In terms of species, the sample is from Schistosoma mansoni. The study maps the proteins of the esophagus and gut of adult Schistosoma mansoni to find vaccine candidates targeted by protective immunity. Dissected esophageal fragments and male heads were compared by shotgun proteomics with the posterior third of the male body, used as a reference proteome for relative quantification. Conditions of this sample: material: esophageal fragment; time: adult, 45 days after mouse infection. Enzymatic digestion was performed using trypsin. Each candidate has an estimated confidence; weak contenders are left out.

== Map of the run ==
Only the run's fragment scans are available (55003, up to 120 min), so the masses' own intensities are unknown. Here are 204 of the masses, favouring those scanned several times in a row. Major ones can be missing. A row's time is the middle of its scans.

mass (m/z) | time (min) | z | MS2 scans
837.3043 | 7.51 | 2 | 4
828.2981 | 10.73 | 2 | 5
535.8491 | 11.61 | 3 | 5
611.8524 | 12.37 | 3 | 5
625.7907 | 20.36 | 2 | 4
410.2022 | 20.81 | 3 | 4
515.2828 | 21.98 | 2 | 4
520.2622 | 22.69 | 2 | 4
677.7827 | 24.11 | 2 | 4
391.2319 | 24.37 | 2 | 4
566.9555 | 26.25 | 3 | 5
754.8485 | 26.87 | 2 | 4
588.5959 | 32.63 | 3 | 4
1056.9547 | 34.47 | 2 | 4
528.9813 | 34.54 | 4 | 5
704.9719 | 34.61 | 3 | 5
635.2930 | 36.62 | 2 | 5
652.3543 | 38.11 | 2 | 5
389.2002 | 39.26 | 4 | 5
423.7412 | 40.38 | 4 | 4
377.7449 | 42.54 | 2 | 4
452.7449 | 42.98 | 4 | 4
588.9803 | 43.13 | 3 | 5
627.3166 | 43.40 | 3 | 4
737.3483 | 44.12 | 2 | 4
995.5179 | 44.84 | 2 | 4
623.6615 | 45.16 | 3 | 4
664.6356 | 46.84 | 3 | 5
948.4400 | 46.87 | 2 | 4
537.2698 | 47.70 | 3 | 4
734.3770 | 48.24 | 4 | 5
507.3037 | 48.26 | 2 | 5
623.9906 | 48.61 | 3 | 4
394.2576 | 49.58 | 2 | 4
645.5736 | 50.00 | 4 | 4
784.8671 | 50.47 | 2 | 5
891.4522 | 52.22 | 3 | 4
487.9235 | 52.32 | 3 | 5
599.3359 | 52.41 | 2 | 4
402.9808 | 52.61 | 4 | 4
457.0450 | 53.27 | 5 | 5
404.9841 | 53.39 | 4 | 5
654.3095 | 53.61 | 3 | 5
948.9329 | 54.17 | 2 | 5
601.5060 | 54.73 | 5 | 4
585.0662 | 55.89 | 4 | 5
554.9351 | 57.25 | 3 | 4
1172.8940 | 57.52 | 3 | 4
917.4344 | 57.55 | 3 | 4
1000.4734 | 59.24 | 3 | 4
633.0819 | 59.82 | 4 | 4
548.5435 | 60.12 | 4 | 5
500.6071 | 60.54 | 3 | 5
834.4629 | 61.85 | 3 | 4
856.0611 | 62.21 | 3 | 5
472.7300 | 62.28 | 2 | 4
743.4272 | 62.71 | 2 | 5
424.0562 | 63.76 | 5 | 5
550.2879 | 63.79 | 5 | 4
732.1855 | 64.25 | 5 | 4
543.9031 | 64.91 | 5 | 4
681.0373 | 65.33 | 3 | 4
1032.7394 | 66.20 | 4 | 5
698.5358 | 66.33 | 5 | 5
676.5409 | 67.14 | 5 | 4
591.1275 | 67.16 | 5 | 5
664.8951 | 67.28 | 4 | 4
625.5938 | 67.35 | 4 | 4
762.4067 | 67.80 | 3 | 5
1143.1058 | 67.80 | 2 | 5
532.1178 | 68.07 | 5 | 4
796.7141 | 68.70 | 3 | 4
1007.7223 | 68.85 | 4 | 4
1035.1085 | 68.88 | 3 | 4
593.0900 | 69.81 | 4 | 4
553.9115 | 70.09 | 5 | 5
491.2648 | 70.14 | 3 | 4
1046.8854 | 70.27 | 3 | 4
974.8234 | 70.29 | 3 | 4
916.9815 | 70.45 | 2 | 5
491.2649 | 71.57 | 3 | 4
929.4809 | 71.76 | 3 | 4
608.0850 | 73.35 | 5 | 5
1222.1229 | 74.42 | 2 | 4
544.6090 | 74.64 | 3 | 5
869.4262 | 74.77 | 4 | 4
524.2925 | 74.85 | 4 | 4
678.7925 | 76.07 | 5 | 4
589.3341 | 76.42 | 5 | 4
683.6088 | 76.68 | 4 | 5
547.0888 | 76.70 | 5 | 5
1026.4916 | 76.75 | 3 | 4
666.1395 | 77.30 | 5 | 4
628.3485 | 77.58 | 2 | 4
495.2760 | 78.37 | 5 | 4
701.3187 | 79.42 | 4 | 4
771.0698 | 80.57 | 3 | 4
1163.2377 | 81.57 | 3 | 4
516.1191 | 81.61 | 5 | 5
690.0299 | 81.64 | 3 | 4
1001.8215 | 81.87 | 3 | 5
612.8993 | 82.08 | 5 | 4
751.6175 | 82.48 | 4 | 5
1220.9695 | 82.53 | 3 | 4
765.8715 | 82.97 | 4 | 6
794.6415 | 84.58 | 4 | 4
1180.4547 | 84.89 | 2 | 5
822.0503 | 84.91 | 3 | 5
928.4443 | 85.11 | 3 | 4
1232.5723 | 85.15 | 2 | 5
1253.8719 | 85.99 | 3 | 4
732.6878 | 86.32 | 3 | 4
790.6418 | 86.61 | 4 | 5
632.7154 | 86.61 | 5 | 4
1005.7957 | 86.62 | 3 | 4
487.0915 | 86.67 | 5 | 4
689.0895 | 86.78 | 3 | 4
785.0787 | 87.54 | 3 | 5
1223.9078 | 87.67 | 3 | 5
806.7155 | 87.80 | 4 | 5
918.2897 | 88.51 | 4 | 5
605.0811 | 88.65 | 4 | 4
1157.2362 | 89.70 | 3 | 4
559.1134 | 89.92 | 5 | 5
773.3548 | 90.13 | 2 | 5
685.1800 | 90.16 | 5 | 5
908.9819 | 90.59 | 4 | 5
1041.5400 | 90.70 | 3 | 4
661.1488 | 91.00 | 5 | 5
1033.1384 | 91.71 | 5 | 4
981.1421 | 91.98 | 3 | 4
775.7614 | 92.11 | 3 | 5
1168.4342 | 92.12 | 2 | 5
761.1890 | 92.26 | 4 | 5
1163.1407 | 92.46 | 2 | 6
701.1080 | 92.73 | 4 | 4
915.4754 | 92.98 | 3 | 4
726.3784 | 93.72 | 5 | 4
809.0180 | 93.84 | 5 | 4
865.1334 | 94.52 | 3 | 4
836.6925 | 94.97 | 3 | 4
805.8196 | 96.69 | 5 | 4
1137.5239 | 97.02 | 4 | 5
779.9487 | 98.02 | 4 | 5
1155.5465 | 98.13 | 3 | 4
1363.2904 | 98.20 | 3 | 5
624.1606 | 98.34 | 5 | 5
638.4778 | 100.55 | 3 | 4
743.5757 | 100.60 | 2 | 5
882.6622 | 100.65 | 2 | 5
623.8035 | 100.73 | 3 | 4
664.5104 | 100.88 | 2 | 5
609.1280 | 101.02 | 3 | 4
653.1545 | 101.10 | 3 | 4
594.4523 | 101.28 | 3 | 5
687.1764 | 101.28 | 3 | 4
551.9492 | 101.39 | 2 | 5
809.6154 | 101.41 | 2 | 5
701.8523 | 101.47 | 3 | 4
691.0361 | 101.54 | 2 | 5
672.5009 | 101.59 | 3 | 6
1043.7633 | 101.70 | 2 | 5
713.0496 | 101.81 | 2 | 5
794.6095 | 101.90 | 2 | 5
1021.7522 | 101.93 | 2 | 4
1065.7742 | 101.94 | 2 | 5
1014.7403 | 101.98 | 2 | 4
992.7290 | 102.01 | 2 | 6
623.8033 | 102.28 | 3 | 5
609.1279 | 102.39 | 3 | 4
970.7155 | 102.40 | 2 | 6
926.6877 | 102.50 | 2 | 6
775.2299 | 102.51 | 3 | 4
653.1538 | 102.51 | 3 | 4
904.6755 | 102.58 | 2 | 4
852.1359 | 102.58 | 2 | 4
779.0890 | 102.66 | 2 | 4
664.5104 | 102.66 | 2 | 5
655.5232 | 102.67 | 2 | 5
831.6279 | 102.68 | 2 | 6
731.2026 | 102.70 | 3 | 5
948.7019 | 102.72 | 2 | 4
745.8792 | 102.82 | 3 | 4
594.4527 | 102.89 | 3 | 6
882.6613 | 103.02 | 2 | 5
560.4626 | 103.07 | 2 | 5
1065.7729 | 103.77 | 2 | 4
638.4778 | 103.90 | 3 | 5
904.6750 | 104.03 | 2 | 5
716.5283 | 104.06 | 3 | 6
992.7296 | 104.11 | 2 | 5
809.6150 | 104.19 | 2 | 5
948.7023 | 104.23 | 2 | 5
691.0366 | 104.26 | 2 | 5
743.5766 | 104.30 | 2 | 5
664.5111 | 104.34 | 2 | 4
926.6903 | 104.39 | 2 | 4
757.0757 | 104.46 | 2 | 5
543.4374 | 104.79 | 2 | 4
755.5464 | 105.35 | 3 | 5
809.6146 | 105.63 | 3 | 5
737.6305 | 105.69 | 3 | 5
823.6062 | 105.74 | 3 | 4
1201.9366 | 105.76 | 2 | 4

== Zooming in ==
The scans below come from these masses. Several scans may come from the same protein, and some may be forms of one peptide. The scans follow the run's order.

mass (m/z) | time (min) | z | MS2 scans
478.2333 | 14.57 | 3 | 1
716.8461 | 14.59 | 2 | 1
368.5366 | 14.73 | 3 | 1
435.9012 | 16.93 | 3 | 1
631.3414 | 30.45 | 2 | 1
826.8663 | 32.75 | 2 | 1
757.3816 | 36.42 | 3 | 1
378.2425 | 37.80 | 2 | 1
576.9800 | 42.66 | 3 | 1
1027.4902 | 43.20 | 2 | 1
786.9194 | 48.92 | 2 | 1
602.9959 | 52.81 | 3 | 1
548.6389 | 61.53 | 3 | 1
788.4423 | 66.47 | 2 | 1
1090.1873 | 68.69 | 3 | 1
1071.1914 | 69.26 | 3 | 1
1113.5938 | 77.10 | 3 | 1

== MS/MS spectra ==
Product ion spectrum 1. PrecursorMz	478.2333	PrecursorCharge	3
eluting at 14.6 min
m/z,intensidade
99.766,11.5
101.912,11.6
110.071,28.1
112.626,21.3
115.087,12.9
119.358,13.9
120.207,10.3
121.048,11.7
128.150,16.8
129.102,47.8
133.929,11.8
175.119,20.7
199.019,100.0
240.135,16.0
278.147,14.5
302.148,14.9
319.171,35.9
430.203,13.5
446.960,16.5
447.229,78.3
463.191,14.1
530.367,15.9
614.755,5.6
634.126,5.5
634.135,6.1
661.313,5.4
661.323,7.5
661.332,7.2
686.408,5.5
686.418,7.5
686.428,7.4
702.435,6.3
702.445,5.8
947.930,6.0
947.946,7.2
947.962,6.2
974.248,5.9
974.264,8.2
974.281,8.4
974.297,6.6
Possible sequences:
* KKEEPC[Carbamidomethyl]DVQGSR (fairly confident, 90%)
From: LLGL domain-containing protein (A0A5K4F378)
Fragment ions: 175.119: y1+, 319.171: y3+, 447.229: y4+, 661.323: y6+, 129.102: b2++, 302.148: y3-NH3+, 430.203: y4-NH3+

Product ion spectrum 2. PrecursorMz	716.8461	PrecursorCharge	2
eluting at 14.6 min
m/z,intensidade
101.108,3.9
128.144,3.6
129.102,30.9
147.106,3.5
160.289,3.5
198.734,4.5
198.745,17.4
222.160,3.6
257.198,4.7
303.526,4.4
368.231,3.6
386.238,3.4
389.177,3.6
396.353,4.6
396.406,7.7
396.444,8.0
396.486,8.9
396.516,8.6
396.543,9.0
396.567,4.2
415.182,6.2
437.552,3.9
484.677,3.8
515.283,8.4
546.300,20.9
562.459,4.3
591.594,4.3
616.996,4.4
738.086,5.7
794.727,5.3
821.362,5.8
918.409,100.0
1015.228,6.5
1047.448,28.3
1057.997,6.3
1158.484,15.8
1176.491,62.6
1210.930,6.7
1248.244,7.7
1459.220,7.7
Possible sequences:
* KKEEPC[Carbamidomethyl]DVQGSR (fairly confident, 90%)
From: LLGL domain-containing protein (A0A5K4F378)
Fragment ions: 546.300: y5+, 821.362: y7+, 918.409: y8+, 1047.448: y9+, 1176.491: y10+, 257.198: b2+, 386.238: b3+, 515.283: b4+, 1158.484: y10-H2O+, 368.231: b3-H2O+, 101.108: a1+

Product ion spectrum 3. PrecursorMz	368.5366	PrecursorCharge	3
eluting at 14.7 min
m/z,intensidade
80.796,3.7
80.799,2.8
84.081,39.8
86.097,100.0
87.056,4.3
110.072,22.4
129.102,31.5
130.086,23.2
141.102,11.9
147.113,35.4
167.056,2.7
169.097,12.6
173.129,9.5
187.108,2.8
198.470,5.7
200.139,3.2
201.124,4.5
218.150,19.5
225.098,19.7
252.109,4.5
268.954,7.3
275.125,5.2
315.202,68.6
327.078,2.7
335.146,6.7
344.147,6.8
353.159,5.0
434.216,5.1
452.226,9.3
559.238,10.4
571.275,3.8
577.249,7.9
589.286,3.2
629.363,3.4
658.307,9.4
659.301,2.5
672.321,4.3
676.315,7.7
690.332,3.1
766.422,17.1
Possible sequences:
* LSHHNTVPAK (confident, 99%)
From: Secreted protein (G4VMN2)
Fragment ions: 147.113: y1+, 218.150: y2+, 315.202: y3+, 629.363: y6+, 766.422: y7+, 201.124: b2+, 589.286: b5+, 690.332: b6+, 129.102: y1-H2O+, 130.086: y1-NH3+, 200.139: y2-H2O+, 571.275: b5-H2O+, 672.321: b6-H2O+, 173.129: a2+, 141.102: int PA-CO, 169.097: int PA, 225.098: int SH, 252.109: int HN, 275.125: int HH, 335.146: int HNT-H2O, 353.159: int HNT, 452.226: int HNTV, 84.081: K-NH3 immonium, 86.097: L/I immonium, 87.056: N immonium, 110.072: H immonium

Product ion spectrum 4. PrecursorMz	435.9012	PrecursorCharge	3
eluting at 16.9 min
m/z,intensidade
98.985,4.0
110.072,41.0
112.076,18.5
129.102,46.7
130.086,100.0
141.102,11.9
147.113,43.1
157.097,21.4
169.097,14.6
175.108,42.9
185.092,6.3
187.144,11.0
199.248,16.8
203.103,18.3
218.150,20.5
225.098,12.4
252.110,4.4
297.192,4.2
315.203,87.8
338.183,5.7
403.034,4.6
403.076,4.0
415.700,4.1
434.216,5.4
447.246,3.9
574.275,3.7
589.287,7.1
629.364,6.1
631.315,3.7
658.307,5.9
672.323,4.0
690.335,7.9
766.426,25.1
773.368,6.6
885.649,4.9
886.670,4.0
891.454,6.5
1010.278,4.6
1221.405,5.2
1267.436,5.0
Relative to scan 3, the neutral mass is about 202.09 Da heavier. The peaks in common include that scan's y1+, y2+, y3+, y6+ and y7+.
Possible sequences:
* TTLSHHNTVPAK (confident, 99%)
From: Secreted protein (G4VMN2)
Fragment ions: 147.113: y1+, 218.150: y2+, 315.203: y3+, 629.364: y6+, 766.426: y7+, 203.103: b2+, 129.102: y1-H2O+, 130.086: y1-NH3+, 297.192: y3-H2O+, 185.092: b2-H2O+, 773.368: b7-H2O+, 175.108: a2+, 141.102: int PA-CO, 169.097: int PA, 225.098: int SH, 252.110: int HN, 338.183: int LSH, 110.072: H immonium

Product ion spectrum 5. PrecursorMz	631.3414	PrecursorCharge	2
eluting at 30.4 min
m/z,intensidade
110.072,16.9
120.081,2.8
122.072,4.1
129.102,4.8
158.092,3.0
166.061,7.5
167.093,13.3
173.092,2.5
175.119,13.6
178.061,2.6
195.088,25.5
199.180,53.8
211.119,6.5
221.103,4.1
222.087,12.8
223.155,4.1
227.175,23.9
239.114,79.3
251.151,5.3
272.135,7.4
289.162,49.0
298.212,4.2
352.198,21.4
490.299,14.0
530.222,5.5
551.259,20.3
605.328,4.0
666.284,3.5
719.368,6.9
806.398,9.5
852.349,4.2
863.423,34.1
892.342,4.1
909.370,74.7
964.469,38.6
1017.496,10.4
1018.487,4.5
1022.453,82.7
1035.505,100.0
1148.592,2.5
Possible sequences:
* IIATGSNDTTIR (confident, 99%)
From: WD repeat-containing protein 47 (A0A3Q0KSQ9)
Fragment ions: 175.119: y1+, 490.299: y4+, 605.328: y5+, 719.368: y6+, 806.398: y7+, 863.423: y8+, 964.469: y9+, 1035.505: y10+, 1148.592: y11+, 227.175: b2+, 298.212: b3+, 158.092: y1-NH3+, 1017.496: y10-H2O+, 1018.487: y10-NH3+, 199.180: a2+, 173.092: int AT

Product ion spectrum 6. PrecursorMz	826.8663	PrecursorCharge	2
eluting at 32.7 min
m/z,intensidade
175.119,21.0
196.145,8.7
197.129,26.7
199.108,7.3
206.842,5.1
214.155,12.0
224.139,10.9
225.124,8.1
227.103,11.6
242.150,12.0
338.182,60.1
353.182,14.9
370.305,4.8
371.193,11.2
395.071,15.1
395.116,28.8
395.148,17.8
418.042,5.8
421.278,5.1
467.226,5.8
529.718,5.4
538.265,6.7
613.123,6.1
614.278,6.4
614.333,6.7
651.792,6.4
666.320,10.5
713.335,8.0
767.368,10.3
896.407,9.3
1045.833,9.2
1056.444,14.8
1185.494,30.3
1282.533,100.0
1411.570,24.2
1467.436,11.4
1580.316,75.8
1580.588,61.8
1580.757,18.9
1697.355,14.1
Possible sequences:
* QLEPEC[Carbamidomethyl]ETQAEYR (confident, 99%)
From: WD repeat-containing protein 47 (A0A3Q0KSQ9)
Fragment ions: 175.119: y1+, 338.182: y2+, 467.226: y3+, 538.265: y4+, 666.320: y5+, 767.368: y6+, 896.407: y7+, 1056.444: y8+, 1185.494: y9+, 1282.533: y10+, 1411.570: y11+, 242.150: b2+, 371.193: b3+, 224.139: b2-H2O+, 225.124: b2-NH3+, 353.182: b3-H2O+, 214.155: a2+, 199.108: int EP-CO, 227.103: int EP

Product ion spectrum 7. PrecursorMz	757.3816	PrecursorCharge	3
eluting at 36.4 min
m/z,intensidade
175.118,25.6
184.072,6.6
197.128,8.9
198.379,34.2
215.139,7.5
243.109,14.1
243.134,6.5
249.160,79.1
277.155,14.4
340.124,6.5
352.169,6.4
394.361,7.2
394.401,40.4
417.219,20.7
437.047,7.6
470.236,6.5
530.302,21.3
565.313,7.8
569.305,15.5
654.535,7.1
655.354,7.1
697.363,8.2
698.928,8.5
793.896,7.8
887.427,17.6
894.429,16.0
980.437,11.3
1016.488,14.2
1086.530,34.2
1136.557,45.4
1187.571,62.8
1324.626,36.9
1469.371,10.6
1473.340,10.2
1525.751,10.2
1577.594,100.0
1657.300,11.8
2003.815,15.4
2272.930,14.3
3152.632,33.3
Possible sequences:
* LYNQNISLHTAQNNEINQR (fairly confident, 90%)
From: WD repeat-containing protein 47 (A0A3Q0KSQ9)
Fragment ions: 175.118: y1+, 417.219: y3+, 530.302: y4+, 887.427: y7+, 1086.530: y9+, 1187.571: y10+, 1324.626: y11+, 277.155: b2+, 249.160: a2+, 470.236: int NQNI

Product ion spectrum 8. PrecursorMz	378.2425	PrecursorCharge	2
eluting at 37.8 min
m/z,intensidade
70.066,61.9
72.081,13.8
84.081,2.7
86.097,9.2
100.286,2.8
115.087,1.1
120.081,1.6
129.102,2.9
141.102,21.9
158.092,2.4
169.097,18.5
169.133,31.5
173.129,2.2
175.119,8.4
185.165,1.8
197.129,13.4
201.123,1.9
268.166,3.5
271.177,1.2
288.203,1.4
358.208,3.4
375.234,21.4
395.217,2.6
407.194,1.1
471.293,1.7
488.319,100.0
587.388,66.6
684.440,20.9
Possible sequences:
* APVLSLR (confident, 99%)
From: LLGL domain-containing protein (A0A5K4F378)
Fragment ions: 175.119: y1+, 288.203: y2+, 375.234: y3+, 488.319: y4+, 587.388: y5+, 684.440: y6+, 169.097: b2+, 268.166: b3+, 158.092: y1-NH3+, 271.177: y2-NH3+, 358.208: y3-NH3+, 471.293: y4-NH3+, 141.102: a2+, 169.133: int PV-CO, 173.129: int LS-CO, 197.129: int PV, 201.123: int LS, 70.066: P immonium, 72.081: V immonium, 86.097: L/I immonium

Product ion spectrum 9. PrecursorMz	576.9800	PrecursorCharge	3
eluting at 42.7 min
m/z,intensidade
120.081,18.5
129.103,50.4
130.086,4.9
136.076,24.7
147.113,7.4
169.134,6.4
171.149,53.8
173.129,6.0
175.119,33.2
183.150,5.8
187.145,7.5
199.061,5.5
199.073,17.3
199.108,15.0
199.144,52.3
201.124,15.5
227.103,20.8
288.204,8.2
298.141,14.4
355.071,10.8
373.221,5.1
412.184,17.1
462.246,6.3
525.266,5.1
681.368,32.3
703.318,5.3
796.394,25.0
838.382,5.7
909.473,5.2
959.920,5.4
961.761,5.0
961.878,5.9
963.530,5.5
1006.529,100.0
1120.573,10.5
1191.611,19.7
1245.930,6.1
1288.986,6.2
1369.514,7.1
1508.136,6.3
Possible sequences:
* VVIPEANPIDYQSKR (confident, 99%)
From: Secreted protein (A0A5K4F7S3)
Fragment ions: 175.119: y1+, 681.368: y5+, 796.394: y6+, 909.473: y7+, 1006.529: y8+, 1120.573: y9+, 1191.611: y10+, 199.144: b2+, 373.221: y3-NH3+, 171.149: a2+, 199.108: int PE-CO, 227.103: int PE, 298.141: int PEA, 412.184: int PEAN, 136.076: Y immonium

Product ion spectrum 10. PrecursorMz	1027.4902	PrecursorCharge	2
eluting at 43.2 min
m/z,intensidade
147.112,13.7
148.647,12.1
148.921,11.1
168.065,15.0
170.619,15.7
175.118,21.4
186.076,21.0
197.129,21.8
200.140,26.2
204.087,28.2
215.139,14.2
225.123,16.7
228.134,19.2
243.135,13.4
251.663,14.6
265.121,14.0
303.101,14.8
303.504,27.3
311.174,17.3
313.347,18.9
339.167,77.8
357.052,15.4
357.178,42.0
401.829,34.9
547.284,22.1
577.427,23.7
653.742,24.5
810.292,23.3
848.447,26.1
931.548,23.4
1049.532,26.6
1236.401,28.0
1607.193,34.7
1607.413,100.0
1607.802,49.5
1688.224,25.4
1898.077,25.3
Possible sequences:
* ELNLTSTDMNSTTVNNTAK (fairly confident, 90%)
From: Oxysterol-binding protein (A0A3Q0KP38)
Fragment ions: 147.112: y1+, 547.284: y5+, 848.447: y8+, 1049.532: y10+, 243.135: b2+, 357.178: b3+, 200.140: y2-H2O+, 225.123: b2-H2O+, 339.167: b3-H2O+, 215.139: a2+

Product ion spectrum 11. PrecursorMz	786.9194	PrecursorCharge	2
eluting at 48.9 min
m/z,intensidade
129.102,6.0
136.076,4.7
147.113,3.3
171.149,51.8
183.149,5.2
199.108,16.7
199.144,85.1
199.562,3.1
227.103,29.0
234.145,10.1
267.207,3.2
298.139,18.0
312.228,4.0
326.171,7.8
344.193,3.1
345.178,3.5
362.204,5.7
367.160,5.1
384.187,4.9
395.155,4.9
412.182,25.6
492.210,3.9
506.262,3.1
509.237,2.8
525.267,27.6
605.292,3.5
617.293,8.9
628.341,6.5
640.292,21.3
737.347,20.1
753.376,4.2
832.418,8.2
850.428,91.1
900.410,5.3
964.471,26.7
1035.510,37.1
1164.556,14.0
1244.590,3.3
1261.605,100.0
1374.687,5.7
Against scan 9, the neutral mass is about 156.09 Da lighter. Recurring here: scan 9's b2+. Moved by the same mass: scan 9's y5+ to 525.267 (y4+ here), y6+ to 640.292 (y5+ here), y7+ to 753.376 (y6+ here), y8+ to 850.428 (y7+ here), y9+ to 964.471 (y8+ here).
Possible sequences:
* VVIPEANPIDYQSK (confident, 99%)
From: Secreted protein (A0A5K4F7S3)
Fragment ions: 147.113: y1+, 234.145: y2+, 362.204: y3+, 525.267: y4+, 640.292: y5+, 753.376: y6+, 850.428: y7+, 964.471: y8+, 1035.510: y9+, 1164.556: y10+, 1261.605: y11+, 1374.687: y12+, 199.144: b2+, 312.228: b3+, 129.102: y1-H2O+, 344.193: y3-H2O+, 345.178: y3-NH3+, 832.418: y7-H2O+, 1244.590: y11-NH3+, 171.149: a2+, 199.108: int PE-CO, 227.103: int PE, 298.139: int PEA, 326.171: int PID, 412.182: int PEAN, 509.237: int PEANP, 617.293: int PIDYQ, 136.076: Y immonium

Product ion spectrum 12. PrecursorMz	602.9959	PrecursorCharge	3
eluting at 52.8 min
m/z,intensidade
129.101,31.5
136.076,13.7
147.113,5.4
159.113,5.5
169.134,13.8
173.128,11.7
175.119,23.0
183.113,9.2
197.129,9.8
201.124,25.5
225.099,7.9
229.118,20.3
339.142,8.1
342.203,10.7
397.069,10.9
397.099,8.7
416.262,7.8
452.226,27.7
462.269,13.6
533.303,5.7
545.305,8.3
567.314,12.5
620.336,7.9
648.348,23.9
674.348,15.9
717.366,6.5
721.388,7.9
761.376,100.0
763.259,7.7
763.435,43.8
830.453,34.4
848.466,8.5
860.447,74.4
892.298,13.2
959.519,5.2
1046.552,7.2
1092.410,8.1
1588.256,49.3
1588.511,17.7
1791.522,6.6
Possible sequences:
* SHNLPVLSVVSEEQIR (confident, 99%)
From: LLGL domain-containing protein (A0A5K4F378)
Fragment ions: 175.119: y1+, 416.262: y3+, 545.305: y4+, 674.348: y5+, 761.376: y6+, 860.447: y7+, 959.519: y8+, 1046.552: y9+, 225.099: b2+, 339.142: b3+, 452.226: b4+, 648.348: b6+, 848.466: b8+, 567.314: b11++, 830.453: b8-H2O+, 169.134: int PV-CO, 173.128: int LS-CO, 183.113: int LS-H2O, 197.129: int PV, 201.124: int LS
Probable co-eluting peptide: KLTPEFIFHC[Carbamidomethyl]QSPVTSASLSR, charge 4, m/z 602.06; its peaks: 462.269: y4+, 533.303: y5+, 620.336: y6+, 721.388: y7+

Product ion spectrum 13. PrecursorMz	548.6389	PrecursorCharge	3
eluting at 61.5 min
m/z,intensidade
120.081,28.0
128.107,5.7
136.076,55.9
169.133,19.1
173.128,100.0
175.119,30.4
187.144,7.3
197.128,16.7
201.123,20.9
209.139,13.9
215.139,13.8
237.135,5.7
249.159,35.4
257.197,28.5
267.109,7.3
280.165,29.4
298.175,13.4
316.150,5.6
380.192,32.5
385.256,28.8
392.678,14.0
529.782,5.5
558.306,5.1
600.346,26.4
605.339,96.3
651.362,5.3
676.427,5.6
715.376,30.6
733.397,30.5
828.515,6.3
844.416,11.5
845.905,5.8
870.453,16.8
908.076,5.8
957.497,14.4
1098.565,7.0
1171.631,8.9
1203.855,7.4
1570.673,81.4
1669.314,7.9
Possible sequences:
* YIPVTILEDSQPIR (confident, 99%)
From: WD repeat-containing protein 47 (A0A3Q0KSQ9)
Fragment ions: 175.119: y1+, 385.256: y3+, 600.346: y5+, 715.376: y6+, 844.416: y7+, 957.497: y8+, 1171.631: y10+, 249.159: a2+, 280.165: int PVT-H2O, 298.175: int PVT, 136.076: Y immonium
Probable co-eluting peptide: SLLEHVVSLDIDHQPAYVR, charge 4, m/z 548.54; its peaks: 201.123: b2+, 605.339: y5+, 733.397: y6+, 870.453: y7+, 1098.565: y9+

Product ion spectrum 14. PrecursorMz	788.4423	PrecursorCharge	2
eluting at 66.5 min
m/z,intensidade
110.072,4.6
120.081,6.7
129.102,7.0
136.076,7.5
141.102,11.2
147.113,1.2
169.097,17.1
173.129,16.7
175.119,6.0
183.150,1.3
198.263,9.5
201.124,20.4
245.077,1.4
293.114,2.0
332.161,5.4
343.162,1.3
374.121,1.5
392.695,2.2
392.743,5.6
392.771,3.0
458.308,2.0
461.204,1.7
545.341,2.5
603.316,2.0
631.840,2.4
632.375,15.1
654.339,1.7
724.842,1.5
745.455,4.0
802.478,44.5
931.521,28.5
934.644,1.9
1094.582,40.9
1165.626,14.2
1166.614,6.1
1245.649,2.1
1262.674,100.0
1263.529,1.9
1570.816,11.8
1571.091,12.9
Possible sequences:
* SLIPAYEGLSSGLLR (confident, 99%)
From: WD repeat-containing protein 47 (A0A3Q0KSQ9)
Fragment ions: 175.119: y1+, 458.308: y4+, 545.341: y5+, 632.375: y6+, 745.455: y7+, 802.478: y8+, 931.521: y9+, 1094.582: y10+, 1165.626: y11+, 1262.674: y12+, 631.840: y12++, 201.124: b2+, 1245.649: y12-NH3+, 173.129: a2+, 141.102: int PA-CO, 169.097: int PA, 293.114: int YE, 332.161: int PAY, 461.204: int PAYE, 136.076: Y immonium

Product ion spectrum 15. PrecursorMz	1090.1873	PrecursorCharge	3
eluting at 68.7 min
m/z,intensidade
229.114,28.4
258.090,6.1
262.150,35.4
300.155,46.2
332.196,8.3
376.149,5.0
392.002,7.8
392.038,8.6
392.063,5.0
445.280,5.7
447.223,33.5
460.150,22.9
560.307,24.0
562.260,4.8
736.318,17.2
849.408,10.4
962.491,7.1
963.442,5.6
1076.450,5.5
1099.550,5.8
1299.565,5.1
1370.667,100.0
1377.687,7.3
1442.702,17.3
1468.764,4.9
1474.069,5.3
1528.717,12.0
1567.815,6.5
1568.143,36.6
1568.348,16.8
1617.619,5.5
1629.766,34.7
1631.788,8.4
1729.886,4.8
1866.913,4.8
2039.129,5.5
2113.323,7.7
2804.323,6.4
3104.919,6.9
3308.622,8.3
Possible sequences:
* DIAFLLGSYPC[Carbamidomethyl]SDTVTSAPSSHLLSSGAGDSR (fairly confident, 90%)
From: WD repeat-containing protein 47 (A0A3Q0KSQ9)
Fragment ions: 262.150: y2+, 562.260: y6+, 736.318: y8+, 849.408: y9+, 962.491: y10+, 1099.550: y11+, 1370.667: y14+, 1528.717: y16+, 1629.766: y17+, 300.155: b3+, 447.223: b4+, 560.307: b5+, 2804.323: y28-H2O+, 258.090: int PC[Carbamidomethyl], 332.196: int IAF, 445.280: int IAFL, 460.150: int PC[Carbamidomethyl]SD

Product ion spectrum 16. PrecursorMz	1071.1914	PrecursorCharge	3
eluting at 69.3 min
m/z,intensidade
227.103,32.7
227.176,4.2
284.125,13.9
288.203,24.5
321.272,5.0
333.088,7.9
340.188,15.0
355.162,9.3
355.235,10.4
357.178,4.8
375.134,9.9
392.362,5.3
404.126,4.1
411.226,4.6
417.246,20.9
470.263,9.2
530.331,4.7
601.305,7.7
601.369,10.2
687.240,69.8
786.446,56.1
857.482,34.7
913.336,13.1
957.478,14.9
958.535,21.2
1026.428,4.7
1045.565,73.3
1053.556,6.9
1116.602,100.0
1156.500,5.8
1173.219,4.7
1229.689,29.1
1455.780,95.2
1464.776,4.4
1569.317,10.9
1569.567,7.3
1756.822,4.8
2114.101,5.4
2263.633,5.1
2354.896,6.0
Possible sequences:
* LLQMDPTTGIPDAAC[Carbamidomethyl]GDPEIASTAGQAIELR (confident, 98%)
From: WD repeat-containing protein 47 (A0A3Q0KSQ9)
Fragment ions: 288.203: y2+, 417.246: y3+, 530.331: y4+, 601.369: y5+, 786.446: y7+, 857.482: y8+, 958.535: y9+, 1045.565: y10+, 1116.602: y11+, 1229.689: y12+, 1455.780: y14+, 227.176: b2+, 355.235: b3+, 601.305: b5+, 957.478: b9+, 227.103: int PE, 284.125: int PDA, 333.088: int C[Carbamidomethyl]GD, 340.188: int PEI, 355.162: int PDAA, 357.178: int PTTG, 375.134: int QMD, 404.126: int AC[Carbamidomethyl]GD, 411.226: int PEIA, 470.263: int PTTGI

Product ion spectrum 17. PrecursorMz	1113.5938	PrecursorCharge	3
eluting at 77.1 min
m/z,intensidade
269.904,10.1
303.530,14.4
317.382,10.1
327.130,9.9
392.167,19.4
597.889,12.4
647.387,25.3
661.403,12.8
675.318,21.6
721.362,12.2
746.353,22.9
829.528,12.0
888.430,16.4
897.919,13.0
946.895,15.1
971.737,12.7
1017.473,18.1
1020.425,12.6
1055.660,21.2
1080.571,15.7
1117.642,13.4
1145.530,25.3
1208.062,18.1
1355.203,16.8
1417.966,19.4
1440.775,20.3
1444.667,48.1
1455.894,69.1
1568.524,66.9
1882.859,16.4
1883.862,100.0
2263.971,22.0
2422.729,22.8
Possible sequences:
* KPLPPQPLLAVSTIPDNIDALQEAAAGEGWAR (fairly confident, 90%)
From: LLGL domain-containing protein (A0A5K4F378)
Fragment ions: 675.318: y6+, 746.353: y7+, 888.430: y9+, 1017.473: y10+, 1145.530: y11+, 1444.667: y14+, 1883.862: y18+, 661.403: b6+, 1055.660: b10+, 1455.894: b14+, 327.130: int PDN

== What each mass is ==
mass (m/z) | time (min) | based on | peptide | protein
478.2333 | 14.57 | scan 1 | KKEEPC[Carbamidomethyl]DVQGSR | LLGL domain-containing protein (A0A5K4F378)
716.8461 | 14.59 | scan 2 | KKEEPC[Carbamidomethyl]DVQGSR | LLGL domain-containing protein (A0A5K4F378)
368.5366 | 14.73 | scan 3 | LSHHNTVPAK | Secreted protein (G4VMN2)
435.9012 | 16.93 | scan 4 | TTLSHHNTVPAK | Secreted protein (G4VMN2)
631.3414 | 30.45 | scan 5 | IIATGSNDTTIR | WD repeat-containing protein 47 (A0A3Q0KSQ9)
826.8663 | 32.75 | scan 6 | QLEPEC[Carbamidomethyl]ETQAEYR | WD repeat-containing protein 47 (A0A3Q0KSQ9)
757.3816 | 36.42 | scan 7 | LYNQNISLHTAQNNEINQR | WD repeat-containing protein 47 (A0A3Q0KSQ9)
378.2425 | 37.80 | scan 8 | APVLSLR | LLGL domain-containing protein (A0A5K4F378)
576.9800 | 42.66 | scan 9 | VVIPEANPIDYQSKR | Secreted protein (A0A5K4F7S3)
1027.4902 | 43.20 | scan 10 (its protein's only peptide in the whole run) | ELNLTSTDMNSTTVNNTAK | Oxysterol-binding protein (A0A3Q0KP38) (rests on one peptide)
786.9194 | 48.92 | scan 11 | VVIPEANPIDYQSK | Secreted protein (A0A5K4F7S3)
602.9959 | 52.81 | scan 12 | SHNLPVLSVVSEEQIR | LLGL domain-containing protein (A0A5K4F378)
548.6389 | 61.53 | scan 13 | YIPVTILEDSQPIR | WD repeat-containing protein 47 (A0A3Q0KSQ9)
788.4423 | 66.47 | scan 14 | SLIPAYEGLSSGLLR | WD repeat-containing protein 47 (A0A3Q0KSQ9)
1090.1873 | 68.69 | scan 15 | DIAFLLGSYPC[Carbamidomethyl]SDTVTSAPSSHLLSSGAGDSR | WD repeat-containing protein 47 (A0A3Q0KSQ9)
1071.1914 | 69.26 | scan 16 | LLQMDPTTGIPDAAC[Carbamidomethyl]GDPEIASTAGQAIELR | WD repeat-containing protein 47 (A0A3Q0KSQ9)
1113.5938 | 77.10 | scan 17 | KPLPPQPLLAVSTIPDNIDALQEAAAGEGWAR | LLGL domain-containing protein (A0A5K4F378)

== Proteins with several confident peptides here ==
- Scans 1, 2, 8, 12 and 17: 4 peptides of LLGL domain-containing protein (A0A5K4F378). These scans cover residues 21-32, 794-825, 998-1004 and 1029-1044 of its 1303 residues.
- Scans 3 and 4: 2 peptides of Secreted protein (G4VMN2). These scans cover residues 46-55 and 75-86 of its 172 residues.
- Scans 5, 6, 7, 13, 14, 15 and 16: 7 peptides of WD repeat-containing protein 47 (A0A3Q0KSQ9). These scans cover residues 140-152, 262-280, 395-409, 760-773, 838-880 and 888-919 of its 1118 residues.
- Scans 9 and 11: 2 peptides of Secreted protein (A0A5K4F7S3). These scans cover residues 32-46 of its 84 residues.